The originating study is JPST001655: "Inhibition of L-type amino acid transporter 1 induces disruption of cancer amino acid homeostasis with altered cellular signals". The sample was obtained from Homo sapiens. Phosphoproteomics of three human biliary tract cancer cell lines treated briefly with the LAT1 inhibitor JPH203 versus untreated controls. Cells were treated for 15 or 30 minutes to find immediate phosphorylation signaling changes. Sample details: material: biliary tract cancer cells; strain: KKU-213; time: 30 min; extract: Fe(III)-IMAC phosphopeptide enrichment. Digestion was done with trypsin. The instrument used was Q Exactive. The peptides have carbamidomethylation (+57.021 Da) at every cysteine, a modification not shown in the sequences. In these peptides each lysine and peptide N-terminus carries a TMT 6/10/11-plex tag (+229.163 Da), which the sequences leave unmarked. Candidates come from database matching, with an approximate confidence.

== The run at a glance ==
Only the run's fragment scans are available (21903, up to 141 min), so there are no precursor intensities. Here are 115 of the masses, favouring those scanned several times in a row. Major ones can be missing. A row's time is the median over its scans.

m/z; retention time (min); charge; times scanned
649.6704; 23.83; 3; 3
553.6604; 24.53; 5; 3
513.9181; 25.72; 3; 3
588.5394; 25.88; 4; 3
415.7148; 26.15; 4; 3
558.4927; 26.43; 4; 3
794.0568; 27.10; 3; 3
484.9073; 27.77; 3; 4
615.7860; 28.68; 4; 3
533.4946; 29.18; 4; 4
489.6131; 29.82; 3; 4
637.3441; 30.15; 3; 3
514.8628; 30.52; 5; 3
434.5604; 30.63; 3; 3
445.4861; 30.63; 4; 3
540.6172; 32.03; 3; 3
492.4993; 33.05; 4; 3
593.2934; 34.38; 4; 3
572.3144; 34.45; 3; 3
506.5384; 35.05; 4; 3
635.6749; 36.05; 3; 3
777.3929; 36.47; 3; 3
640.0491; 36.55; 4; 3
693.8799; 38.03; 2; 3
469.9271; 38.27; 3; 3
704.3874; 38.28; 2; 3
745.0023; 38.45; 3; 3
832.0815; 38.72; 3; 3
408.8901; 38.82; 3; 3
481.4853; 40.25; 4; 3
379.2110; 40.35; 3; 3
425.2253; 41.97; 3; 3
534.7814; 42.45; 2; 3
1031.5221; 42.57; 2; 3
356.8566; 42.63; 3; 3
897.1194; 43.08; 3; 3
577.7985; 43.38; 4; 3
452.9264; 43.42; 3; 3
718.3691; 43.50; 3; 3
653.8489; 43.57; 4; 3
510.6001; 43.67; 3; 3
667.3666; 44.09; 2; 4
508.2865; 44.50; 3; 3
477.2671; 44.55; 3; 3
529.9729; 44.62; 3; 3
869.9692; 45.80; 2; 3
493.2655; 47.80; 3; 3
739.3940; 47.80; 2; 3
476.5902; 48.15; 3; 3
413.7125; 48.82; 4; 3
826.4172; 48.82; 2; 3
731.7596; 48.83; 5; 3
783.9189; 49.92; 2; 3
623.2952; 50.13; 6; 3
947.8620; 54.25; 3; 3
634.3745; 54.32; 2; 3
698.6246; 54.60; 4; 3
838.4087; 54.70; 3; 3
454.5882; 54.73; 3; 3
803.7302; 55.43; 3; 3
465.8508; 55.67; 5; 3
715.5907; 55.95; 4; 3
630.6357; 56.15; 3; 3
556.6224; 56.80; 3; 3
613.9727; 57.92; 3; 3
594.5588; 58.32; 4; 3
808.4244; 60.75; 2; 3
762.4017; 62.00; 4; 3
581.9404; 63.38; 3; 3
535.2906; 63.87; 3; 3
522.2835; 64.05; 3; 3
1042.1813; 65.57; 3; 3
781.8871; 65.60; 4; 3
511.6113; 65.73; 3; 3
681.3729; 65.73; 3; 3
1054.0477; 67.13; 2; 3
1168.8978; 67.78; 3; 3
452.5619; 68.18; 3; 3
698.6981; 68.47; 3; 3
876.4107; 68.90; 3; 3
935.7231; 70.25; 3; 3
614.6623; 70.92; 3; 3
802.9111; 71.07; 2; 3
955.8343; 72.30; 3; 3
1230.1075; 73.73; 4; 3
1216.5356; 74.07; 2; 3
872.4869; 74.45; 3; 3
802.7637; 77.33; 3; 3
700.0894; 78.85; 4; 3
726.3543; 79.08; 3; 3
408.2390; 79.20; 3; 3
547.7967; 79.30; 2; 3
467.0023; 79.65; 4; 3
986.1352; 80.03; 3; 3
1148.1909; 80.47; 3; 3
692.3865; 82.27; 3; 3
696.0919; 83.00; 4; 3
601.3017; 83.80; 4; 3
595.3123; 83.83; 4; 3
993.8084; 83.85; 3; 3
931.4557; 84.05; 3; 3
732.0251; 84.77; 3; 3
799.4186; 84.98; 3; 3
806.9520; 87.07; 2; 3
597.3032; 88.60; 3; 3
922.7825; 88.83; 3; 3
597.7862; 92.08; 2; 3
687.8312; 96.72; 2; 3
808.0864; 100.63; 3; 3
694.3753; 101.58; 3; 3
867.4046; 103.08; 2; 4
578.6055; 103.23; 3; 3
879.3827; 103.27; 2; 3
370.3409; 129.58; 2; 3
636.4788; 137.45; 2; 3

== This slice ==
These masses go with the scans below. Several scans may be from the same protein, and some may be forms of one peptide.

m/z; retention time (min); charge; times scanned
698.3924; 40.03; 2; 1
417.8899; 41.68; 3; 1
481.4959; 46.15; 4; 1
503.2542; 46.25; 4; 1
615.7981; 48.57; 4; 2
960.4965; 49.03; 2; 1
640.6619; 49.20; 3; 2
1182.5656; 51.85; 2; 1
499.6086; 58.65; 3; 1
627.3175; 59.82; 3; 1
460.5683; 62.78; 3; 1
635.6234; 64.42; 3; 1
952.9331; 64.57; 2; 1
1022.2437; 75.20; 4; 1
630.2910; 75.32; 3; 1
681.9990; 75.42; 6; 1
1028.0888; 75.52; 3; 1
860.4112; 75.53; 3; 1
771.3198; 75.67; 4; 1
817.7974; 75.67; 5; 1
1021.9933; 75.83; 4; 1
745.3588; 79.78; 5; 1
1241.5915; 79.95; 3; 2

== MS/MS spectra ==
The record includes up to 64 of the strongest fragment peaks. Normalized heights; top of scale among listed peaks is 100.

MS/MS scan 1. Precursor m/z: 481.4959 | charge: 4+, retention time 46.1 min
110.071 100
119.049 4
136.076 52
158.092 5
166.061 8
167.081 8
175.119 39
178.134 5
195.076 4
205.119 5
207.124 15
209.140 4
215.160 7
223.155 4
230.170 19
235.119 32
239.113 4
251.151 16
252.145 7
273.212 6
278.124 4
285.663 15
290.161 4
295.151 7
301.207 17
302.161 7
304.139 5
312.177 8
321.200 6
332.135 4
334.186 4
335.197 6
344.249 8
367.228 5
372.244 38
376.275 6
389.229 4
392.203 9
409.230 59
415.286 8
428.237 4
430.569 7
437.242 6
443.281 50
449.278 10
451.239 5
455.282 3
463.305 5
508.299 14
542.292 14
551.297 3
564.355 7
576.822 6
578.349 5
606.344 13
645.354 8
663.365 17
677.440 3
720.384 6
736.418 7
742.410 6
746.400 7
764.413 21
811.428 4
Assignments: 110.071 [H immonium], 409.230 [y3], 136.076 [Y immonium], 443.281 [b3], 175.119 [y1], 372.244 [b2], 235.119 [int. PH], 764.413 [b6], 230.170 [tag ion], 301.207 [b1], 663.365 [b5], 251.151 [int. HL], 207.124 [int. PH-28], 508.299 [y4], 542.292 [b9-98^2], 606.344 [b4], 392.203 [y3-17], 344.249 [a2], 645.354 [y5], 415.286 [a3], 312.177 [y2], 295.151 [y2-17], 746.400 [b6-18], 736.418 [a6], 273.212 [a1], 742.410 [y6], 158.092 [y1-17], 451.239 [b7^2], 205.119 [y3^2], 578.349 [a4], 811.428 [y7-98], 239.113 [int. TH], 223.155 [int. HL-28], 334.186 [int. PHV]
Candidate sequences:
1. AAAYGTHLS[+79.9663]PHVPHR (99%)
Protein: Integrin beta-4 (ITGB4, P16144)

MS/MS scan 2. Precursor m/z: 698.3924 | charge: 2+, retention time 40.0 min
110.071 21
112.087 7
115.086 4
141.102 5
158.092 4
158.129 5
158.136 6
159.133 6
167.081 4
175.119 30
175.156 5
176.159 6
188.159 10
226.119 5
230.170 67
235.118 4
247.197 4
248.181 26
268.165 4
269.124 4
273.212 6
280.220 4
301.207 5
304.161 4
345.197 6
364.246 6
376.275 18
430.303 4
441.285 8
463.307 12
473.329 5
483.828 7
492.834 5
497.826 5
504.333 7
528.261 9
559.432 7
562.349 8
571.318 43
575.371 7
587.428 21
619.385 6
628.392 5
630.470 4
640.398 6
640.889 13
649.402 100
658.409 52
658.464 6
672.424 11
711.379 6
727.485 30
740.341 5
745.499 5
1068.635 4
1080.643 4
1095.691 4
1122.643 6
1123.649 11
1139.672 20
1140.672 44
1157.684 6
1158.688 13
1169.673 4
Assignments: 649.402 [parent-98^2], 230.170 [tag ion], 571.318 [y5], 175.119 [y1], 727.485 [b3-98], 587.428 [b1], 562.349 [b7-98^2], 441.285 [b5-98^2], 559.432 [a1], 112.087 [R-17 immonium], 658.464 [b2], 711.379 [y7-98], 497.826 [b6-98^2], 630.470 [a2], 304.161 [y2], 268.165 [int. PGL], 158.092 [y1-17]
Candidate sequences:
1. KAS[+79.9663]PGLER (99%)
Protein: Membrane-associated phosphatidylinositol transfer protein 2 (PITPNM2, Q9BZ72)

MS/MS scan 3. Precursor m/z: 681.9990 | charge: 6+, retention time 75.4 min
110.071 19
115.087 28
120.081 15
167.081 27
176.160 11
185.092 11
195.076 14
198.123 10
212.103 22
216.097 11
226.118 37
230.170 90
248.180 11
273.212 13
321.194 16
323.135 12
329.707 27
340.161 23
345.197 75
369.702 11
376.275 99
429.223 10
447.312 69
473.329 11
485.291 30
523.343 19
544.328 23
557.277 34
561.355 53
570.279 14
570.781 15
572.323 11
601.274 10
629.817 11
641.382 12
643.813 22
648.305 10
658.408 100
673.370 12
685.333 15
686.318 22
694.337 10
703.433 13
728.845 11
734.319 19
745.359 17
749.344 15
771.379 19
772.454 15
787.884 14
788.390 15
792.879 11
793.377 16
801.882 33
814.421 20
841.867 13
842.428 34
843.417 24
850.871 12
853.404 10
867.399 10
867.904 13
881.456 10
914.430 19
Assignments: 658.408 [y4], 376.275 [y1], 230.170 [tag ion], 345.197 [b1], 447.312 [y2], 561.355 [y3], 226.118 [int. QP], 557.277 [b3], 801.882 [b12-98^2], 329.707 [y4^2], 544.328 [y3-17], 340.161 [int. PQN], 686.318 [b4], 212.103 [int. NP], 643.813 [b9-98^2], 814.421 [y14-17^2], 110.071 [H immonium], 914.430 [b6], 734.319 [b10-18^2], 321.194 [y4-17^2], 120.081 [F immonium], 772.454 [y5], 570.781 [b8-98^2 13C], 570.279 [b8-98^2], 867.904 [b13-98^2 13C], 841.867 [b12-18^2], 641.382 [y4-17], 850.871 [b12^2], 216.097 [int. SQ], 694.337 [b10-98^2], 429.223 [int. PPPH], 198.123 [int. QP-28], 867.399 [b13-98^2], 601.274 [int. PPPHGD]
Candidate sequences:
1. DPDELDRS[+79.9663]FTSQMLSSQPPPHGDLGAPQNPNAK via the M+2 peak (85%)
Protein: Integrin beta-4 (ITGB4, P16144)

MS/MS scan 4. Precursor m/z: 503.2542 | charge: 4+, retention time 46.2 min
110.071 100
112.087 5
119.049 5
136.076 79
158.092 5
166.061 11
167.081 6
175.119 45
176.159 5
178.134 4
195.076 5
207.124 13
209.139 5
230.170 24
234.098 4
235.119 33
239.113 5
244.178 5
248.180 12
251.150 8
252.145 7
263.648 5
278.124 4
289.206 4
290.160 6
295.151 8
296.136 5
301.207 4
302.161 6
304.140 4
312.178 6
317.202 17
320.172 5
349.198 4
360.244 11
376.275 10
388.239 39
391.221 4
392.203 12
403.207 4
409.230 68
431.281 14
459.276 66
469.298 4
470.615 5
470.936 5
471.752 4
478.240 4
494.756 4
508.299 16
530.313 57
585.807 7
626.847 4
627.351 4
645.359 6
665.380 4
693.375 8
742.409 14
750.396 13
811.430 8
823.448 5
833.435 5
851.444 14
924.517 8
Relative to scan 1, the neutral mass is about 87.03 Da heavier. Recurring here: scan 1's y1, y2, y3, y4, y5 and y6. Shifted by that mass: that scan's b1 to 388.239 (b2 here), b2 to 459.276 (b3 here), b3 to 530.313 (b4 here), b4 to 693.375 (b5 here), b5 to 750.396 (b6 here).
Assignments: 110.071 [H immonium], 136.076 [Y immonium], 409.230 [y3], 459.276 [b3], 530.313 [b4], 175.119 [y1], 388.239 [b2], 235.119 [int. PH], 230.170 [tag ion], 317.202 [b1], 508.299 [y4], 742.409 [y6], 431.281 [a3], 851.444 [b7], 207.124 [int. PH-28], 750.396 [b6], 392.203 [y3-17], 360.244 [a2], 811.430 [y7-98], 295.151 [y2-17], 693.375 [b5], 251.150 [int. HL], 924.517 [y8-98], 585.807 [b10-98^2], 645.359 [y5], 312.178 [y2], 823.448 [a7], 296.136 [int. GTH], 239.113 [int. TH], 158.092 [y1-17], 833.435 [b7-18], 112.087 [R-17 immonium], 391.221 [y3-18], 278.124 [int. GTH-18], 289.206 [a1], 665.380 [a5], 494.756 [b8^2]
Candidate sequences:
1. SAAAYGTHLS[+79.9663]PHVPHR (99%)
Protein: Integrin beta-4 (ITGB4, P16144)

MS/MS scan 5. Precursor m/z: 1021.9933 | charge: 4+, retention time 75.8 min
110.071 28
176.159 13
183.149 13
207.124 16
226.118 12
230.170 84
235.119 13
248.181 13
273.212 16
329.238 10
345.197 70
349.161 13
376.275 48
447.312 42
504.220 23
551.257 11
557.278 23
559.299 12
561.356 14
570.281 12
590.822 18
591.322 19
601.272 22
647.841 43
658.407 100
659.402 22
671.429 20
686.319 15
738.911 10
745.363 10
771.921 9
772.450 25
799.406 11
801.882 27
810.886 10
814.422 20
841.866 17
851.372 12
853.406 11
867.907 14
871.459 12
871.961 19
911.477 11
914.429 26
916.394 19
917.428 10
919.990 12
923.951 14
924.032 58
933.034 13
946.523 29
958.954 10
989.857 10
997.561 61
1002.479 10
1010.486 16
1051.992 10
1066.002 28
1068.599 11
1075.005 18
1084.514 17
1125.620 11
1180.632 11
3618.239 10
Assignments: 658.407 [y4], 230.170 [tag ion], 345.197 [b1], 997.561 [y7], 376.275 [y1], 447.312 [y2], 110.071 [H immonium], 801.882 [b12-98^2], 914.429 [b6], 772.450 [y5], 504.220 [int. PPHGD], 557.278 [b3], 601.272 [int. PPPHGD], 814.422 [y14-17^2], 871.961 [y15^2 13C], 916.394 [b13^2], 1075.005 [b17-98^2], 841.866 [b12-18^2], 207.124 [int. PH-28], 686.319 [b4], 923.951 [b14-98^2], 561.356 [y3], 235.119 [int. PH], 226.118 [int. QP], 871.459 [y15^2], 570.281 [b8-98^2], 919.990 [y16^2], 551.257 [int. PQNPN], 1125.620 [y9], 1068.599 [y8], 799.406 [b5], 911.477 [y16-17^2]
Candidate sequences:
1. DPDELDRS[+79.9663]FTSQMLSSQPPPHGDLGAPQNPNAK (80%)
2. DPDELDRSFTS[+79.9663]QMLSSQPPPHGDLGAPQNPNAK (10%)
3. DPDELDRSFT[+79.9663]SQMLSSQPPPHGDLGAPQNPNAK (5%)
The doubt is over which residue is modified.
Protein: Integrin beta-4 (ITGB4, P16144)

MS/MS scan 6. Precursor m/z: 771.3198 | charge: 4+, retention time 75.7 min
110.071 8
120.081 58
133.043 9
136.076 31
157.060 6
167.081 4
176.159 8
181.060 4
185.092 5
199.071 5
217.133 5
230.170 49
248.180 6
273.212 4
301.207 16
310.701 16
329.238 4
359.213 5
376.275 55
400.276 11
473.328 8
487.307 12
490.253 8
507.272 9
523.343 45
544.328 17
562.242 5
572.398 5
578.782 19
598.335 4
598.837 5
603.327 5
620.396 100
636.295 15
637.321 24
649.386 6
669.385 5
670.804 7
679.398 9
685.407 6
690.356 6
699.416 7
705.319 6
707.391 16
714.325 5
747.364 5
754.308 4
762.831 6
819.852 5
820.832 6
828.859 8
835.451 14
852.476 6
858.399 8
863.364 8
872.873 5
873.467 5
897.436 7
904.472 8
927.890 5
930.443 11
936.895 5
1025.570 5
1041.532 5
Assignments: 620.396 [y3], 120.081 [F immonium], 376.275 [y1], 230.170 [tag ion], 523.343 [y2], 136.076 [Y immonium], 578.782 [b9-98^2], 544.328 [b4], 707.391 [b5], 310.701 [y3^2], 301.207 [b1], 636.295 [b10-98^2], 835.451 [b6], 487.307 [b3], 400.276 [b2], 133.043 [C(cam) immonium], 679.398 [a5], 110.071 [H immonium], 904.472 [b7-98], 1041.532 [b8-98], 273.212 [a1]
Candidate sequences:
1. AVSGYQS[+79.9663]HDDSS[+79.9663]DNSECSFPFK (35%)
2. AVSGYQS[+79.9663]HDDS[+79.9663]SDNSECSFPFK (30%)
3. AVSGYQS[+79.9663]HDDSSDNS[+79.9663]ECSFPFK (15%)
4. AVSGYQS[+79.9663]HDDSSDNSECS[+79.9663]FPFK (15%)
The doubt is over which residue is modified.
Protein: Zinc finger MYM-type protein 2 (ZMYM2, Q9UBW7)

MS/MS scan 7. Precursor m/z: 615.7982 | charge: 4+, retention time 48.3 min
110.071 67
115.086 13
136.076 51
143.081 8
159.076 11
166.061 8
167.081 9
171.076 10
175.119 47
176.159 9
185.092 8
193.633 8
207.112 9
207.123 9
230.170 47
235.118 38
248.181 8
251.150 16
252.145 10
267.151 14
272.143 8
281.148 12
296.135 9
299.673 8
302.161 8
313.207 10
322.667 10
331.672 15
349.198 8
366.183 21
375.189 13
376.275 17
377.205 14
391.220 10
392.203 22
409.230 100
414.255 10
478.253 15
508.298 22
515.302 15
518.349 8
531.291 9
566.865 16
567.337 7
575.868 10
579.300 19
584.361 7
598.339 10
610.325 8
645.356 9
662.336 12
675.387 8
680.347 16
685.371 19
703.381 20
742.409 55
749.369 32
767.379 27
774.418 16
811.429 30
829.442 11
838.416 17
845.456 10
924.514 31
Against scan 4, the neutral mass is about 450.18 Da heavier. The peaks in common include scan 4's y1, y3, y4, y5 and y6. Shifted by that mass: scan 4's b1 to 767.379 (b5 here), b2 to 838.416 (b6 here).
Assignments: 409.230 [y3], 110.071 [H immonium], 742.409 [y6], 136.076 [Y immonium], 175.119 [y1], 230.170 [tag ion], 235.118 [int. PH], 749.369 [b5-18], 924.514 [y8-98], 811.429 [y7-98], 767.379 [b5], 508.298 [y4], 392.203 [y3-17], 703.381 [b5-64], 579.300 [b3], 838.416 [b6], 774.418 [b6-64], 680.347 [b4], 251.150 [int. HL], 478.253 [b2], 515.302 [b3-64], 377.205 [b1], 115.086 [int. AA-28], 662.336 [b4-18], 159.076 [int. SA], 845.456 [b7-64], 414.255 [b2-64], 391.220 [y3-18], 531.291 [y9-98^2], 645.356 [y5], 296.135 [int. GTH], 207.123 [int. PH-28], 610.325 [y11-98^2], 143.081 [int. AA]
Candidate sequences:
1. M[+15.9949]TTTSAAAYGTHLS[+79.9663]PHVPHR (99%)
Protein: Integrin beta-4 (ITGB4, P16144)

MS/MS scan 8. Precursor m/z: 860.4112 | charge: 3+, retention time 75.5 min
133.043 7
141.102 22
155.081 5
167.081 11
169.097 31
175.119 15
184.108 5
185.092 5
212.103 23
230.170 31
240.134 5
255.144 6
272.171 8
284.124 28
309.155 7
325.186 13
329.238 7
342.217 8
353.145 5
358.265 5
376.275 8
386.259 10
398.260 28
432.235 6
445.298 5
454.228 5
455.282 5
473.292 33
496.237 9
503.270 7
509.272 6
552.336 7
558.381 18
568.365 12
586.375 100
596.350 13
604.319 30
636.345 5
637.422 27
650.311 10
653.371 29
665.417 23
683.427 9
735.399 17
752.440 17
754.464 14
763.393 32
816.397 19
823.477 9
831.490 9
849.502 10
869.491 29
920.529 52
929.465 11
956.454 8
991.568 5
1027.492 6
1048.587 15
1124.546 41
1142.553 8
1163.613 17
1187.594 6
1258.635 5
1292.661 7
Assignments: 586.375 [b4], 1124.546 [y11-98], 473.292 [b3], 230.170 [tag ion], 604.319 [y5], 869.491 [b7], 284.124 [int. PAD], 665.417 [b5-18], 816.397 [y7], 558.381 [a4], 175.119 [y1], 754.464 [b6], 325.186 [int. GAVP], 568.365 [b4-18], 386.259 [b2], 683.427 [b5], 956.454 [y9-98], 503.270 [y4], 133.043 [C(cam) immonium], 432.235 [y3], 1187.594 [b10], 1027.492 [y10-98], 1258.635 [b11], 455.282 [b3-18], 445.298 [a3], 358.265 [a2], 240.134 [int. PAA]
Candidate sequences:
1. GVSLPADCTGAVPAAS[+79.9663]PDTAAWR (99%)
Protein: Ran-binding protein 3 (RANBP3, Q9H6Z4)

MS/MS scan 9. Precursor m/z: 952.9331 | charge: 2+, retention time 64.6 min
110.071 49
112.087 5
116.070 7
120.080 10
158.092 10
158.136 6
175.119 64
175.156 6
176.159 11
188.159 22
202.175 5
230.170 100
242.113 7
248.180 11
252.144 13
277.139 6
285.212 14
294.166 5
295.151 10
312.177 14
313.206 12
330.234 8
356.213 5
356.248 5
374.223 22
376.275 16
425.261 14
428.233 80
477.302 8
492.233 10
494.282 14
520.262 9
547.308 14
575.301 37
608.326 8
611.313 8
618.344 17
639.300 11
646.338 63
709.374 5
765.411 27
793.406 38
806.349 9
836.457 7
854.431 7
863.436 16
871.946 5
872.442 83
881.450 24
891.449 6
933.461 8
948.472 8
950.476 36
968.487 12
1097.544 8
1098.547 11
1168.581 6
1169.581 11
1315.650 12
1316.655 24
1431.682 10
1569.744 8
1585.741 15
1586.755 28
Assignments: 230.170 [tag ion], 428.233 [b2-64], 175.119 [y1], 646.338 [b4-64], 110.071 [H immonium], 793.406 [b5-64], 575.301 [b3-64], 950.476 [y9-98], 312.177 [y2], 494.282 [y4-98], 425.261 [y3], 1315.650 [y12-98], 639.300 [b3], 295.151 [y2-17], 120.080 [F immonium], 492.233 [b2], 158.092 [y1-17], 608.326 [y5-98], 1097.544 [y10-98], 242.113 [int. PGS], 1168.581 [y11-98], 294.166 [y2-18], 709.374 [y6-98], 112.087 [R-17 immonium]
Candidate sequences:
1. M[+15.9949]DFAFPGSTNS[+79.9663]LHR (98%)
Protein: Integrin beta-4 (ITGB4, P16144)

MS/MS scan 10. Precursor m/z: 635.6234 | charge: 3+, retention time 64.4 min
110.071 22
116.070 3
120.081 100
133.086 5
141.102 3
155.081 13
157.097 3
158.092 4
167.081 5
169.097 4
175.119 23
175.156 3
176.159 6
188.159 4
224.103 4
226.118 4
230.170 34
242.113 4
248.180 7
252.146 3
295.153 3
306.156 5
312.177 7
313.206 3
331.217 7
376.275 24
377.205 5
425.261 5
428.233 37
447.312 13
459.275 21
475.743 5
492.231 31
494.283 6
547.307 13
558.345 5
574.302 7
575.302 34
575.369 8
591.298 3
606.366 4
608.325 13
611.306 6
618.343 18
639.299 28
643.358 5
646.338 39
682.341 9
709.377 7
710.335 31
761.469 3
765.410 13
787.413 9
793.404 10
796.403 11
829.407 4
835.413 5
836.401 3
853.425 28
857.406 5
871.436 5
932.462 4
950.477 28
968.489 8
Same neutral mass as scan 9, in a different charge state and at about the same time. Recurring here: that scan's b2, b3, y1, y2 and y3.
Assignments: 120.081 [F immonium], 646.338 [b4-64], 428.233 [b2-64], 230.170 [tag ion], 575.302 [b3-64], 492.231 [b2], 710.335 [b4], 639.299 [b3], 853.425 [y8-98], 950.477 [y9-98], 175.119 [y1], 110.071 [H immonium], 155.081 [int. PG], 608.325 [y5-98], 796.403 [y7-98], 793.404 [b5-64], 682.341 [a4], 709.377 [y6-98], 312.177 [y2], 494.283 [y4-98], 611.306 [a3], 857.406 [b5], 425.261 [y3], 377.205 [b1], 475.743 [y9-98^2], 242.113 [int. PGS], 224.103 [int. PGS-18], 158.092 [y1-17], 829.407 [a5], 295.153 [y2-17]
Candidate sequences:
1. M[+15.9949]DFAFPGSTNS[+79.9663]LHR (98%)
Protein: Integrin beta-4 (ITGB4, P16144)

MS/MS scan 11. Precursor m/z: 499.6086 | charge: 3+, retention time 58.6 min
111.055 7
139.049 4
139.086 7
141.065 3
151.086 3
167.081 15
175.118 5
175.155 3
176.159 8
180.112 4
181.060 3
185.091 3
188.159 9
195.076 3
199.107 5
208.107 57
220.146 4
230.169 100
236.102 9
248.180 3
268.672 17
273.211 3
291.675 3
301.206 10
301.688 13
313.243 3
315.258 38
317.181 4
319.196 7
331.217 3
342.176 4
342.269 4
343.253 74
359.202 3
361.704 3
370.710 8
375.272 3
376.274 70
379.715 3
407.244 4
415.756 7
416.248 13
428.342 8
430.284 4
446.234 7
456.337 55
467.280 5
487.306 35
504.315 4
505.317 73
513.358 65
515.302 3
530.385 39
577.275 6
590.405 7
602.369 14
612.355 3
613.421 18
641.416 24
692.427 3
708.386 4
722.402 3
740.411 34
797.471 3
Assignments: 230.169 [tag ion], 343.253 [b1], 505.317 [y2], 376.274 [y1], 513.358 [b3], 456.337 [b2], 315.258 [a1], 487.306 [y2-18], 641.416 [b4], 613.421 [a4], 602.369 [y3], 301.688 [y3^2], 428.342 [a2], 797.471 [b6-98], 379.715 [y5-98^2]
Candidate sequences:
1. ILGQSS[+79.9663]PEK (75%)
2. ILGQS[+79.9663]SPEK (20%)
The doubt is over which residue is modified.
Protein: AT-rich interactive domain-containing protein 4A (ARID4A, P29374)

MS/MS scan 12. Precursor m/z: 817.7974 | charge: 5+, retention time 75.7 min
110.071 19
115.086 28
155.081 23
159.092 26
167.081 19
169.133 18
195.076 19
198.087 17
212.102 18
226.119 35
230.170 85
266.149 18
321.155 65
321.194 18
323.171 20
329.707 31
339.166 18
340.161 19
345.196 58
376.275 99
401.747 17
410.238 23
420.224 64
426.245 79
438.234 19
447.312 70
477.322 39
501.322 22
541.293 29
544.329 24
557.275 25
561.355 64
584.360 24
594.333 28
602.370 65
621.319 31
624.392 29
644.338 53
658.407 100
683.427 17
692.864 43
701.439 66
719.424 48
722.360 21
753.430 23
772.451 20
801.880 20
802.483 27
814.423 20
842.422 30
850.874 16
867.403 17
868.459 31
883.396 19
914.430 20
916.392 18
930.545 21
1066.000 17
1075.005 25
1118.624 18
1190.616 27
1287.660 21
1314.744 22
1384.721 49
Assignments: 658.407 [y4], 376.275 [y1], 230.170 [tag ion], 447.312 [y2], 561.355 [y3], 420.224 [int. QPPP], 345.196 [b1], 226.119 [int. GAP], 329.707 [y4^2], 557.275 [b3], 1075.005 [b17-98^2], 544.329 [y3-17], 801.880 [b12-98^2], 772.451 [y5], 914.430 [b6], 814.423 [y14-17^2], 323.171 [int. QPP], 340.161 [int. PQN], 110.071 [H immonium], 916.392 [b13^2], 321.194 [y4-17^2], 867.403 [b13-98^2], 850.874 [b12^2]
Candidate sequences:
1. DPDELDRS[+79.9663]FTSQMLSSQPPPHGDLGAPQNPNAK (30%)
2. DPDELDRSFTS[+79.9663]QMLSSQPPPHGDLGAPQNPNAK (30%)
3. DPDELDRSFT[+79.9663]SQMLSSQPPPHGDLGAPQNPNAK (25%)
The doubt is over which residue is modified.
Protein: Integrin beta-4 (ITGB4, P16144)

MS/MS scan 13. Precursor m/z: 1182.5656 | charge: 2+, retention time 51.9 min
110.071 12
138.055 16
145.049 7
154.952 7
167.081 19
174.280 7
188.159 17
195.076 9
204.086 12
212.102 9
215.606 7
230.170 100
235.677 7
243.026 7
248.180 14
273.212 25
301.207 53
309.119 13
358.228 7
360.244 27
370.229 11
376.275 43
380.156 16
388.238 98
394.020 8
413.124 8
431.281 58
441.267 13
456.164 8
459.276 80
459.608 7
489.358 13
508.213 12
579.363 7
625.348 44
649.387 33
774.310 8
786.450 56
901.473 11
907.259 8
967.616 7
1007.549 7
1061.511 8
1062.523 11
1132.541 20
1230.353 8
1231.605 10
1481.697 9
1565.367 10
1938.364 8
Assignments: 230.170 [tag ion], 388.238 [b2], 459.276 [b3], 431.281 [a3], 786.450 [y4], 301.207 [b1], 625.348 [b5-98], 376.275 [y1], 649.387 [y3], 360.244 [a2], 273.212 [a1], 1132.541 [y7], 441.267 [b3-18], 489.358 [y2], 110.071 [H immonium], 901.473 [y5], 370.229 [b2-18], 1231.605 [y8], 212.102 [int. PN], 1061.511 [y6], 413.124 [int. CDH]
Candidate sequences:
1. ASAPS[+79.9663]PNAQVACDHCLK (99%)
Protein: E3 ubiquitin/ISG15 ligase TRIM25 (TRIM25, Q14258)

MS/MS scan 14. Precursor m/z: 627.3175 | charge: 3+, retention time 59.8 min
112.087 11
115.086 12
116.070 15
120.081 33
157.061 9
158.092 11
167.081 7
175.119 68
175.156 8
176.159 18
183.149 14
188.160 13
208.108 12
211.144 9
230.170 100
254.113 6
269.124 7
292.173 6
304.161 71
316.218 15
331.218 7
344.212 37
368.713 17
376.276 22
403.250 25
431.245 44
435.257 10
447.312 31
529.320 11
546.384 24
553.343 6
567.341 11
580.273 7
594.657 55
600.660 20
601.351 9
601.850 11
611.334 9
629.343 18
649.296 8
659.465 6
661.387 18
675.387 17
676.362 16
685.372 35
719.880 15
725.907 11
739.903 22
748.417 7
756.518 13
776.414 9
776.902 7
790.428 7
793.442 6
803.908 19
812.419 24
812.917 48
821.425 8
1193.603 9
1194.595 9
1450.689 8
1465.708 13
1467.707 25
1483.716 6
Assignments: 230.170 [tag ion], 304.161 [y2], 175.119 [y1], 594.657 [parent-98^3], 431.245 [b2], 344.212 [b1], 120.081 [F immonium], 403.250 [a2], 739.903 [b9-98^2], 629.343 [b4], 675.387 [b8-98^2], 676.362 [y9-98^2], 316.218 [a1], 719.880 [y10-98^2], 158.092 [y1-17], 601.850 [b7-98^2], 567.341 [b6^2], 112.087 [R-17 immonium], 611.334 [b4-18], 601.351 [a4], 776.414 [b5], 649.296 [y5-98], 748.417 [a5], 580.273 [y4]
Candidate sequences:
1. NSPTFKS[+79.9663]FEER (99%)
Protein: Tumor protein D53 (TPD52L1, Q16890)

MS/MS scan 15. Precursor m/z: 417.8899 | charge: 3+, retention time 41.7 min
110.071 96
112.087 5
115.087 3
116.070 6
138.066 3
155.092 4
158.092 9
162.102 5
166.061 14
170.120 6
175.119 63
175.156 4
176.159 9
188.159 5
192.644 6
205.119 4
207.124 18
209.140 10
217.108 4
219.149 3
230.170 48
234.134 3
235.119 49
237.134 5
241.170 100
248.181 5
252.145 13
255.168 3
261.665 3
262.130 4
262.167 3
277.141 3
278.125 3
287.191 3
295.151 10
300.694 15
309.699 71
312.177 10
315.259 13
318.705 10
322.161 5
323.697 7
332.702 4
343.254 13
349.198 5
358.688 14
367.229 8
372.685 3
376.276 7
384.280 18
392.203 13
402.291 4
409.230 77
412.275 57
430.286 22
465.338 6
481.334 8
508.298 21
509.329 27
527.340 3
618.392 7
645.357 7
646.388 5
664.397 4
Against scan 1, this peptide measures about 671.31 Da lighter. Shared peaks include that scan's y1, y2, y3, y3^2, y4 and y5.
Assignments: 110.071 [H immonium], 409.230 [y3], 175.119 [y1], 412.275 [b2-98], 235.119 [int. PH], 230.170 [tag ion], 509.329 [b3-98], 508.298 [y4], 207.124 [int. PH-28], 315.259 [a1], 392.203 [y3-17], 343.254 [b1], 312.177 [y2], 295.151 [y2-17], 209.140 [int. HV-28], 158.092 [y1-17], 645.357 [y5], 323.697 [b4-98^2], 646.388 [b4-98], 237.134 [int. HV], 112.087 [R-17 immonium], 205.119 [y3^2], 372.685 [b4^2]
Candidate sequences:
1. LS[+79.9663]PHVPHR (99%)
Protein: Integrin beta-4 (ITGB4, P16144)

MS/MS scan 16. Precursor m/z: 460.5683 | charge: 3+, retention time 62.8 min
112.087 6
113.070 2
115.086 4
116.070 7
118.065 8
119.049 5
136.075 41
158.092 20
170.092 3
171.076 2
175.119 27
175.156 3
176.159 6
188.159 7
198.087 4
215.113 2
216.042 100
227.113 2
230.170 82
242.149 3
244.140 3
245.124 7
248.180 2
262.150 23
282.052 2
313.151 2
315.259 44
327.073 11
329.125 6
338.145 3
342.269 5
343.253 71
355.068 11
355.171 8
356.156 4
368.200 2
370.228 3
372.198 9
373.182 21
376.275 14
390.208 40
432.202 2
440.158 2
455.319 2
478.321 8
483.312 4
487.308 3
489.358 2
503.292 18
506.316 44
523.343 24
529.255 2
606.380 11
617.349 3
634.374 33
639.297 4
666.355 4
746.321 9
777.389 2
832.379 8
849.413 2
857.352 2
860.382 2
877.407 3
Assignments: 216.042 [Y(ph) immonium], 230.170 [tag ion], 343.253 [b1], 315.259 [a1], 506.316 [b2], 136.075 [Y immonium], 390.208 [y3], 634.374 [b3], 175.119 [y1], 262.150 [y2], 373.182 [y3-17], 158.092 [y1-17], 503.292 [y4], 606.380 [a3], 746.321 [y5], 372.198 [y3-18], 478.321 [a2], 245.124 [y2-17], 112.087 [R-17 immonium], 617.349 [b3-17], 242.149 [int. IQ], 877.407 [b4], 244.140 [y2-18], 849.413 [a4], 860.382 [b4-17], 857.352 [y6-17]
Candidate sequences:
1. IYQY[+79.9663]IQSR (99%)
Protein: Dual specificity tyrosine-phosphorylation-regulated kinase 1A (DYRK1A, Q13627) (or a close relative)

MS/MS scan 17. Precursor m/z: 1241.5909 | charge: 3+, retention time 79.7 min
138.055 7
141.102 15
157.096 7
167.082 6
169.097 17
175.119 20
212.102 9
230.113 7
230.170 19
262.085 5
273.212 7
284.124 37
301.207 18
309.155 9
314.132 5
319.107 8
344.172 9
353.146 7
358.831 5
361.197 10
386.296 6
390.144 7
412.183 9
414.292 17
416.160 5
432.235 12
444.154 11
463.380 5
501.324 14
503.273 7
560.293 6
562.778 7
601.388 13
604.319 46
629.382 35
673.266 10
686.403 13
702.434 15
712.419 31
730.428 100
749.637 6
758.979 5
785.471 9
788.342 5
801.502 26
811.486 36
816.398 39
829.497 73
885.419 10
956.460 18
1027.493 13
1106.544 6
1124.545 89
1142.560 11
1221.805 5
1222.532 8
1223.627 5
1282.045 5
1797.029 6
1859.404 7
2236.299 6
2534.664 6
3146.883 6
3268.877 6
Assignments: 730.428 [b5], 1124.545 [y11-98], 829.497 [b6], 604.319 [y5], 816.398 [y7], 284.124 [int. PAD], 811.486 [b6-18], 629.382 [b4], 712.419 [b5-18], 801.502 [a6], 175.119 [y1], 230.170 [tag ion], 956.460 [y9-98], 301.207 [b1], 414.292 [b2], 169.097 [int. PA], 702.434 [a5], 141.102 [int. PA-28], 501.324 [b3], 1027.493 [y10-98], 601.388 [a4], 432.235 [y3], 444.154 [int. PADC], 885.419 [y8-98], 361.197 [y2], 344.172 [y2-17], 212.102 [int. QT-18], 319.107 [int. CTG], 1222.532 [y11], 503.273 [y4], 273.212 [a1], 157.096 [int. GV], 390.144 [int. CTGA], 562.778 [y11-98^2], 230.113 [int. QT], 386.296 [a2], 262.085 [int. CT], 314.132 [int. PDT]
Candidate sequences:
1. ALSQTVPSSGTNGVSLPADCTGAVPAAS[+79.9663]PDTAAWR via the M+1 peak (99%)
Protein: Ran-binding protein 3 (RANBP3, Q9H6Z4)

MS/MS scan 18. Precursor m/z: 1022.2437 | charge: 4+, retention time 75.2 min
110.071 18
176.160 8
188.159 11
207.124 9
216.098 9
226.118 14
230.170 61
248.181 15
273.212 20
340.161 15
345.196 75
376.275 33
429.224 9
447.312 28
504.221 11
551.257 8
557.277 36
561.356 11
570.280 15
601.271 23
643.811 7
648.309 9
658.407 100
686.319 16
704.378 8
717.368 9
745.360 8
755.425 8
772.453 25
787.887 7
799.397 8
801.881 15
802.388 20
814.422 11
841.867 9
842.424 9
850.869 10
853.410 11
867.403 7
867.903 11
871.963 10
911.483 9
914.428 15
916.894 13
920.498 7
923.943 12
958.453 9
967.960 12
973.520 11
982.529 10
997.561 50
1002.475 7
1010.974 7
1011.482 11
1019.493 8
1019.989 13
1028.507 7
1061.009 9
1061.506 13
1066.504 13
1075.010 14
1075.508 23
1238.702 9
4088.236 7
Assignments: 658.407 [y4], 345.196 [b1], 230.170 [tag ion], 997.561 [y7], 557.277 [b3], 376.275 [y1], 447.312 [y2], 772.453 [y5], 601.271 [int. PPPHGD], 1075.508 [b17-98^2 13C], 802.388 [b12-98^2 13C], 110.071 [H immonium], 686.319 [b4], 801.881 [b12-98^2], 340.161 [int. PQN], 914.428 [b6], 570.280 [b8-98^2], 1075.010 [b17-98^2], 226.118 [int. QP], 923.943 [b14-98^2], 1011.482 [b16-98^2 13C], 814.422 [y14-17^2], 867.903 [b13-98^2 13C], 561.356 [y3], 504.221 [int. PPHGD], 850.869 [b12^2], 841.867 [b12-18^2], 429.224 [int. PPPH], 216.098 [int. SQ], 1238.702 [y10], 755.425 [y5-17], 551.257 [int. PQNPN], 799.397 [b5], 1010.974 [b16-98^2], 867.403 [b13-98^2], 643.811 [b9-98^2]
Candidate sequences:
1. DPDELDRS[+79.9663]FTSQMLSSQPPPHGDLGAPQNPNAK via the M+1 peak (95%)
Protein: Integrin beta-4 (ITGB4, P16144)

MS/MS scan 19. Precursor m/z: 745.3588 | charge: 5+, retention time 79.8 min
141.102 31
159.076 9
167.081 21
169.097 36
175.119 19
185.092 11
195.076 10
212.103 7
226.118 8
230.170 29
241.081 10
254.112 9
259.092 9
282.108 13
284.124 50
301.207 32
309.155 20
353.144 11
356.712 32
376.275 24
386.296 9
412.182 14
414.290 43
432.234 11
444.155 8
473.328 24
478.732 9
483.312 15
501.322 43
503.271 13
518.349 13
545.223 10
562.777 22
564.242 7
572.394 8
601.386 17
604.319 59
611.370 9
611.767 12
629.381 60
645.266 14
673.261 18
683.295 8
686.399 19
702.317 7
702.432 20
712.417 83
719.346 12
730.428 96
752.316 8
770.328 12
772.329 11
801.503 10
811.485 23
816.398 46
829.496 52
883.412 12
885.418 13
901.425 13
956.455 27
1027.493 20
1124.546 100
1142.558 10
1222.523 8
Against scan 8, this peptide measures about 1143.55 Da heavier. Shared peaks include that scan's y1, y3, y4, y5 and y7.
Assignments: 1124.546 [y11-98], 730.428 [b5], 712.417 [b5-18], 629.381 [b4], 604.319 [y5], 829.496 [b6], 284.124 [int. PAD], 816.398 [y7], 501.322 [b3], 414.290 [b2], 169.097 [int. PA], 301.207 [b1], 141.102 [int. PA-28], 230.170 [tag ion], 956.455 [y9-98], 473.328 [a3], 811.485 [b6-18], 562.777 [y11-98^2], 167.081 [int. PS-18], 1027.493 [y10-98], 702.432 [a5], 175.119 [y1], 601.386 [a4], 483.312 [b3-18], 503.271 [y4], 885.418 [y8-98], 611.767 [y11^2], 719.346 [y6], 432.234 [y3], 185.092 [int. PS], 545.223 [int. PSSGTN[+0.9840]], 801.503 [a6], 478.732 [y9-98^2], 611.370 [b4-18], 159.076 [int. GT], 386.296 [a2], 1222.523 [y11], 444.155 [int. PADC], 702.317 [y6-17]
Candidate sequences:
1. ALSQTVPSSGTN[+0.9840]GVSLPADCTGAVPAAS[+79.9663]PDTAAWR (60%)
2. ALSQTVPSSGTNGVSLPADCTGAVPAAS[+79.9663]PDTAAWR via the M+1 peak (25%)
A deamidated peptide is hard to tell from a heavier isotope of the unmodified one.
Protein: Ran-binding protein 3 (RANBP3, Q9H6Z4)

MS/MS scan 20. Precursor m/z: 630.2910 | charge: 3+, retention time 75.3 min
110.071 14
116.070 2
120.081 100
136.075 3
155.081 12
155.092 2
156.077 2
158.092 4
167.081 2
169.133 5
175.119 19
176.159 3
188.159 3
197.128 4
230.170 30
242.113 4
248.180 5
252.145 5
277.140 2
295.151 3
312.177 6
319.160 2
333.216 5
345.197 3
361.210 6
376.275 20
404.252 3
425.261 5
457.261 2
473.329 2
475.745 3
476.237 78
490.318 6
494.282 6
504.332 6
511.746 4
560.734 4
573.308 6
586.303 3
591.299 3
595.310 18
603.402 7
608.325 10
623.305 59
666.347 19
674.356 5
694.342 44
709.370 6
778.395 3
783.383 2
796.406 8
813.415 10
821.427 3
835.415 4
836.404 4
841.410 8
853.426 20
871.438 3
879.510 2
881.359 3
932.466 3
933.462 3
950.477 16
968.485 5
Relative to scan 10, this peptide measures about 16.00 Da lighter. The peaks in common include that scan's y1, y2 and y3. Shifted by that mass: that scan's b1 to 361.210, b2 to 476.237, b3 to 623.305, b4 to 694.342, b5 to 841.410.
Assignments: 120.081 [F immonium], 476.237 [b2], 623.305 [b3], 694.342 [b4], 230.170 [tag ion], 853.426 [y8-98], 666.347 [a4], 175.119 [y1], 595.310 [a3], 950.477 [y9-98], 110.071 [H immonium], 155.081 [int. PG], 813.415 [a5], 608.325 [y5-98], 796.406 [y7-98], 841.410 [b5], 312.177 [y2], 361.210 [b1], 494.282 [y4-98], 709.370 [y6-98], 425.261 [y3], 333.216 [a1], 158.092 [y1-17], 242.113 [int. PGS], 475.745 [y9-98^2], 295.151 [y2-17]
Candidate sequences:
1. MDFAFPGSTNS[+79.9663]LHR (98%)
Protein: Integrin beta-4 (ITGB4, P16144)

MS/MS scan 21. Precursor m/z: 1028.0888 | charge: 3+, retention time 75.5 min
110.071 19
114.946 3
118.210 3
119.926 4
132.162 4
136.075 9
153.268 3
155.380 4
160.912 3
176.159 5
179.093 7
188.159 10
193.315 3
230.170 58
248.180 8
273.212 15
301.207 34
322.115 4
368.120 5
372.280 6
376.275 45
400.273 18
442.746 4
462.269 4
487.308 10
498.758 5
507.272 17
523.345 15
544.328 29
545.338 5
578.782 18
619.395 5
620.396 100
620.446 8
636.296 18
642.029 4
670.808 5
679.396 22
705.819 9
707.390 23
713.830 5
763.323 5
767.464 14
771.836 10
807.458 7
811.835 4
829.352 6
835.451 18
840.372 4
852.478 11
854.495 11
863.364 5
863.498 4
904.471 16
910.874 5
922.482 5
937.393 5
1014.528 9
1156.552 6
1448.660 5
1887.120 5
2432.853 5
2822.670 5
Assignments: 620.396 [y3], 230.170 [tag ion], 376.275 [y1], 301.207 [b1], 544.328 [b4], 707.390 [b5], 679.396 [a5], 110.071 [H immonium], 636.296 [b10-98^2], 578.782 [b9-98^2], 835.451 [b6], 400.273 [b2], 904.471 [b7-98], 273.212 [a1], 523.345 [y2], 767.464 [y4], 854.495 [y5], 487.308 [b3], 1014.528 [y6], 136.075 [Y immonium], 807.458 [a6], 1156.552 [b9-98], 372.280 [a2], 498.758 [y6-18^2], 368.120 [int. HDD]
Candidate sequences:
1. AVSGYQS[+79.9663]HDDSS[+79.9663]DNSECSFPFK (45%)
2. AVSGYQS[+79.9663]HDDS[+79.9663]SDNSECSFPFK (30%)
3. AVSGYQS[+79.9663]HDDSSDNS[+79.9663]ECSFPFK (20%)
The doubt is over which residue is modified.
Protein: Zinc finger MYM-type protein 2 (ZMYM2, Q9UBW7)

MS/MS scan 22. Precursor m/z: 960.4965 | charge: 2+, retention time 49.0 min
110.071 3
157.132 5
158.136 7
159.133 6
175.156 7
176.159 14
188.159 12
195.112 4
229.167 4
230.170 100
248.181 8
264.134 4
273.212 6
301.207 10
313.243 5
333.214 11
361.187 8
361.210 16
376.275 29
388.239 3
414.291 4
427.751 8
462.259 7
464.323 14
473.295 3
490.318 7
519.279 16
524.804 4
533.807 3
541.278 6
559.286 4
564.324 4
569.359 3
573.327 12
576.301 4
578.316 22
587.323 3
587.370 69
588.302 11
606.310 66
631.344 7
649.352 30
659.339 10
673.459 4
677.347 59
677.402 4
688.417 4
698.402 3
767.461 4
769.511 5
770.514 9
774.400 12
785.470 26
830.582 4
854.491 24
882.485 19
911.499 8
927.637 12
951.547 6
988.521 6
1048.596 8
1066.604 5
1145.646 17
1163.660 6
Assignments: 230.170 [tag ion], 587.370 [y3], 606.310 [b4], 677.347 [b5], 649.352 [a5], 376.275 [y1], 785.470 [y5], 854.491 [y6-98], 578.316 [a4], 1145.646 [y9-98], 519.279 [b3], 361.210 [b1], 573.327 [y9-98^2], 774.400 [b6], 333.214 [a1], 588.302 [b4-18], 659.339 [b5-18], 911.499 [parent-98^2], 1048.596 [y8-98], 462.259 [b2], 490.318 [y2], 951.547 [y7-98], 195.112 [int. PP], 524.804 [y8-98^2], 767.461 [y5-18], 688.417 [y4], 473.295 [y2-17], 569.359 [y3-18]
Candidate sequences:
1. MTGSAPPPS[+79.9663]PTPNK (90%)
Protein: Zinc finger MYM-type protein 2 (ZMYM2, Q9UBW7)

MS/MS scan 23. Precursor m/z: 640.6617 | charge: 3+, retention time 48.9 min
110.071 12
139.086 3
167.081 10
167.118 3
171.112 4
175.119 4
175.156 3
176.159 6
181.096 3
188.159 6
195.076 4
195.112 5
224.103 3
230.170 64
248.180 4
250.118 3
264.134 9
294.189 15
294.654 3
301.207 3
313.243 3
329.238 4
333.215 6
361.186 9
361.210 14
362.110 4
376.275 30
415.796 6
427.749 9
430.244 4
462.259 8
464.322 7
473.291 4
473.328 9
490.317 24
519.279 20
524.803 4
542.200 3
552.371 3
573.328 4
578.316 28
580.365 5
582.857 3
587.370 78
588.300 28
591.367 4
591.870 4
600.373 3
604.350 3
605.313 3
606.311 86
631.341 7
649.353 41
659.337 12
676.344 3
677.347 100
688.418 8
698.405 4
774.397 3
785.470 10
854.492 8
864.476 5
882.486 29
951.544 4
Same neutral mass as scan 22, in a different charge state and at about the same time. The peaks in common include that scan's b4, b5, b6, y1, y2, y3, y4 and y5.
Assignments: 677.347 [b5], 606.311 [b4], 587.370 [y3], 230.170 [tag ion], 649.353 [a5], 376.275 [y1], 588.300 [b4-18], 578.316 [a4], 490.317 [y2], 519.279 [b3], 294.189 [y3^2], 361.210 [b1], 659.337 [b5-18], 785.470 [y5], 427.749 [y6-98^2], 462.259 [b2], 688.418 [y4], 854.492 [y6-98], 333.215 [a1], 195.112 [int. PP], 951.544 [y7-98], 524.803 [y8-98^2], 573.328 [y9-98^2], 473.291 [y2-17], 362.110 [int. PPS[+79.9663]], 774.397 [b6], 167.118 [int. PP-28]
Candidate sequences:
1. MTGSAPPPS[+79.9663]PTPNK (99%)
Protein: Zinc finger MYM-type protein 2 (ZMYM2, Q9UBW7)

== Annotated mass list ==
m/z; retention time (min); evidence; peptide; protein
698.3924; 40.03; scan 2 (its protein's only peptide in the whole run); KAS[+79.9663]PGLER; PITPNM2 (rests on one peptide)
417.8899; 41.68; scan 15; LS[+79.9663]PHVPHR; ITGB4
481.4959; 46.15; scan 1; AAAYGTHLS[+79.9663]PHVPHR; ITGB4
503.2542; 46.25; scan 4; SAAAYGTHLS[+79.9663]PHVPHR; ITGB4
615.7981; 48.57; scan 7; M[+15.9949]TTTSAAAYGTHLS[+79.9663]PHVPHR; ITGB4
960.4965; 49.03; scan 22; MTGSAPPPS[+79.9663]PTPNK; ZMYM2
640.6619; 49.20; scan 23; MTGSAPPPS[+79.9663]PTPNK; ZMYM2
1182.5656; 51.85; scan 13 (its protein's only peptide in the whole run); ASAPS[+79.9663]PNAQVACDHCLK; TRIM25 (rests on one peptide)
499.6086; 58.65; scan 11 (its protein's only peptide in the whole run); ILGQSS[+79.9663]PEK (site uncertain); ARID4A (rests on one peptide)
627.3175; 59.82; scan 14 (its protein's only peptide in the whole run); NSPTFKS[+79.9663]FEER; TPD52L1 (rests on one peptide)
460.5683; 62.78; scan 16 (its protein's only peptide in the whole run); IYQY[+79.9663]IQSR; DYRK1A (or a close relative) (rests on one peptide)
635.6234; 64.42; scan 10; M[+15.9949]DFAFPGSTNS[+79.9663]LHR; ITGB4
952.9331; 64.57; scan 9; M[+15.9949]DFAFPGSTNS[+79.9663]LHR; ITGB4
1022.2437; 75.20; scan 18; DPDELDRS[+79.9663]FTSQMLSSQPPPHGDLGAPQNPNAK via the M+1 peak; ITGB4
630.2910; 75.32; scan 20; MDFAFPGSTNS[+79.9663]LHR; ITGB4
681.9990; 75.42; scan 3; DPDELDRS[+79.9663]FTSQMLSSQPPPHGDLGAPQNPNAK via the M+2 peak; ITGB4
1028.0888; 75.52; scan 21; AVSGYQS[+79.9663]HDDSS[+79.9663]DNSECSFPFK (site uncertain); ZMYM2
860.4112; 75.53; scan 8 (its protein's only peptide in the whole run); GVSLPADCTGAVPAAS[+79.9663]PDTAAWR; RANBP3 (rests on one peptide)
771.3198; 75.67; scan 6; AVSGYQS[+79.9663]HDDSS[+79.9663]DNSECSFPFK (site uncertain); ZMYM2
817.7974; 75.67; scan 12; DPDELDRS[+79.9663]FTSQMLSSQPPPHGDLGAPQNPNAK (site uncertain); ITGB4
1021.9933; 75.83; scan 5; DPDELDRS[+79.9663]FTSQMLSSQPPPHGDLGAPQNPNAK (site uncertain); ITGB4
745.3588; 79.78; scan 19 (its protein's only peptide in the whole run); ALSQTVPSSGTN[+0.9840]GVSLPADCTGAVPAAS[+79.9663]PDTAAWR (uncertain); RANBP3 (rests on one peptide)
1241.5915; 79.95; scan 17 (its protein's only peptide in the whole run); ALSQTVPSSGTNGVSLPADCTGAVPAAS[+79.9663]PDTAAWR via the M+1 peak; RANBP3 (rests on one peptide)

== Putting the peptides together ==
- Scans 1, 3, 4, 5, 7, 9, 10, 12, 15, 18 and 20: 6 peptides of Integrin beta-4 (ITGB4, P16144). These scans cover residues 1104-1136 and 1447-1480 of its 1822 residues.
- Scans 6, 21, 22 and 23: 2 peptides of Zinc finger MYM-type protein 2 (ZMYM2, Q9UBW7). These scans cover residues 830-843 and 1050-1071 of its 1377 residues.
- Scans 8, 17 and 19: 2 peptides of Ran-binding protein 3 (RANBP3, Q9H6Z4). These scans cover residues 184-218 of its 567 residues.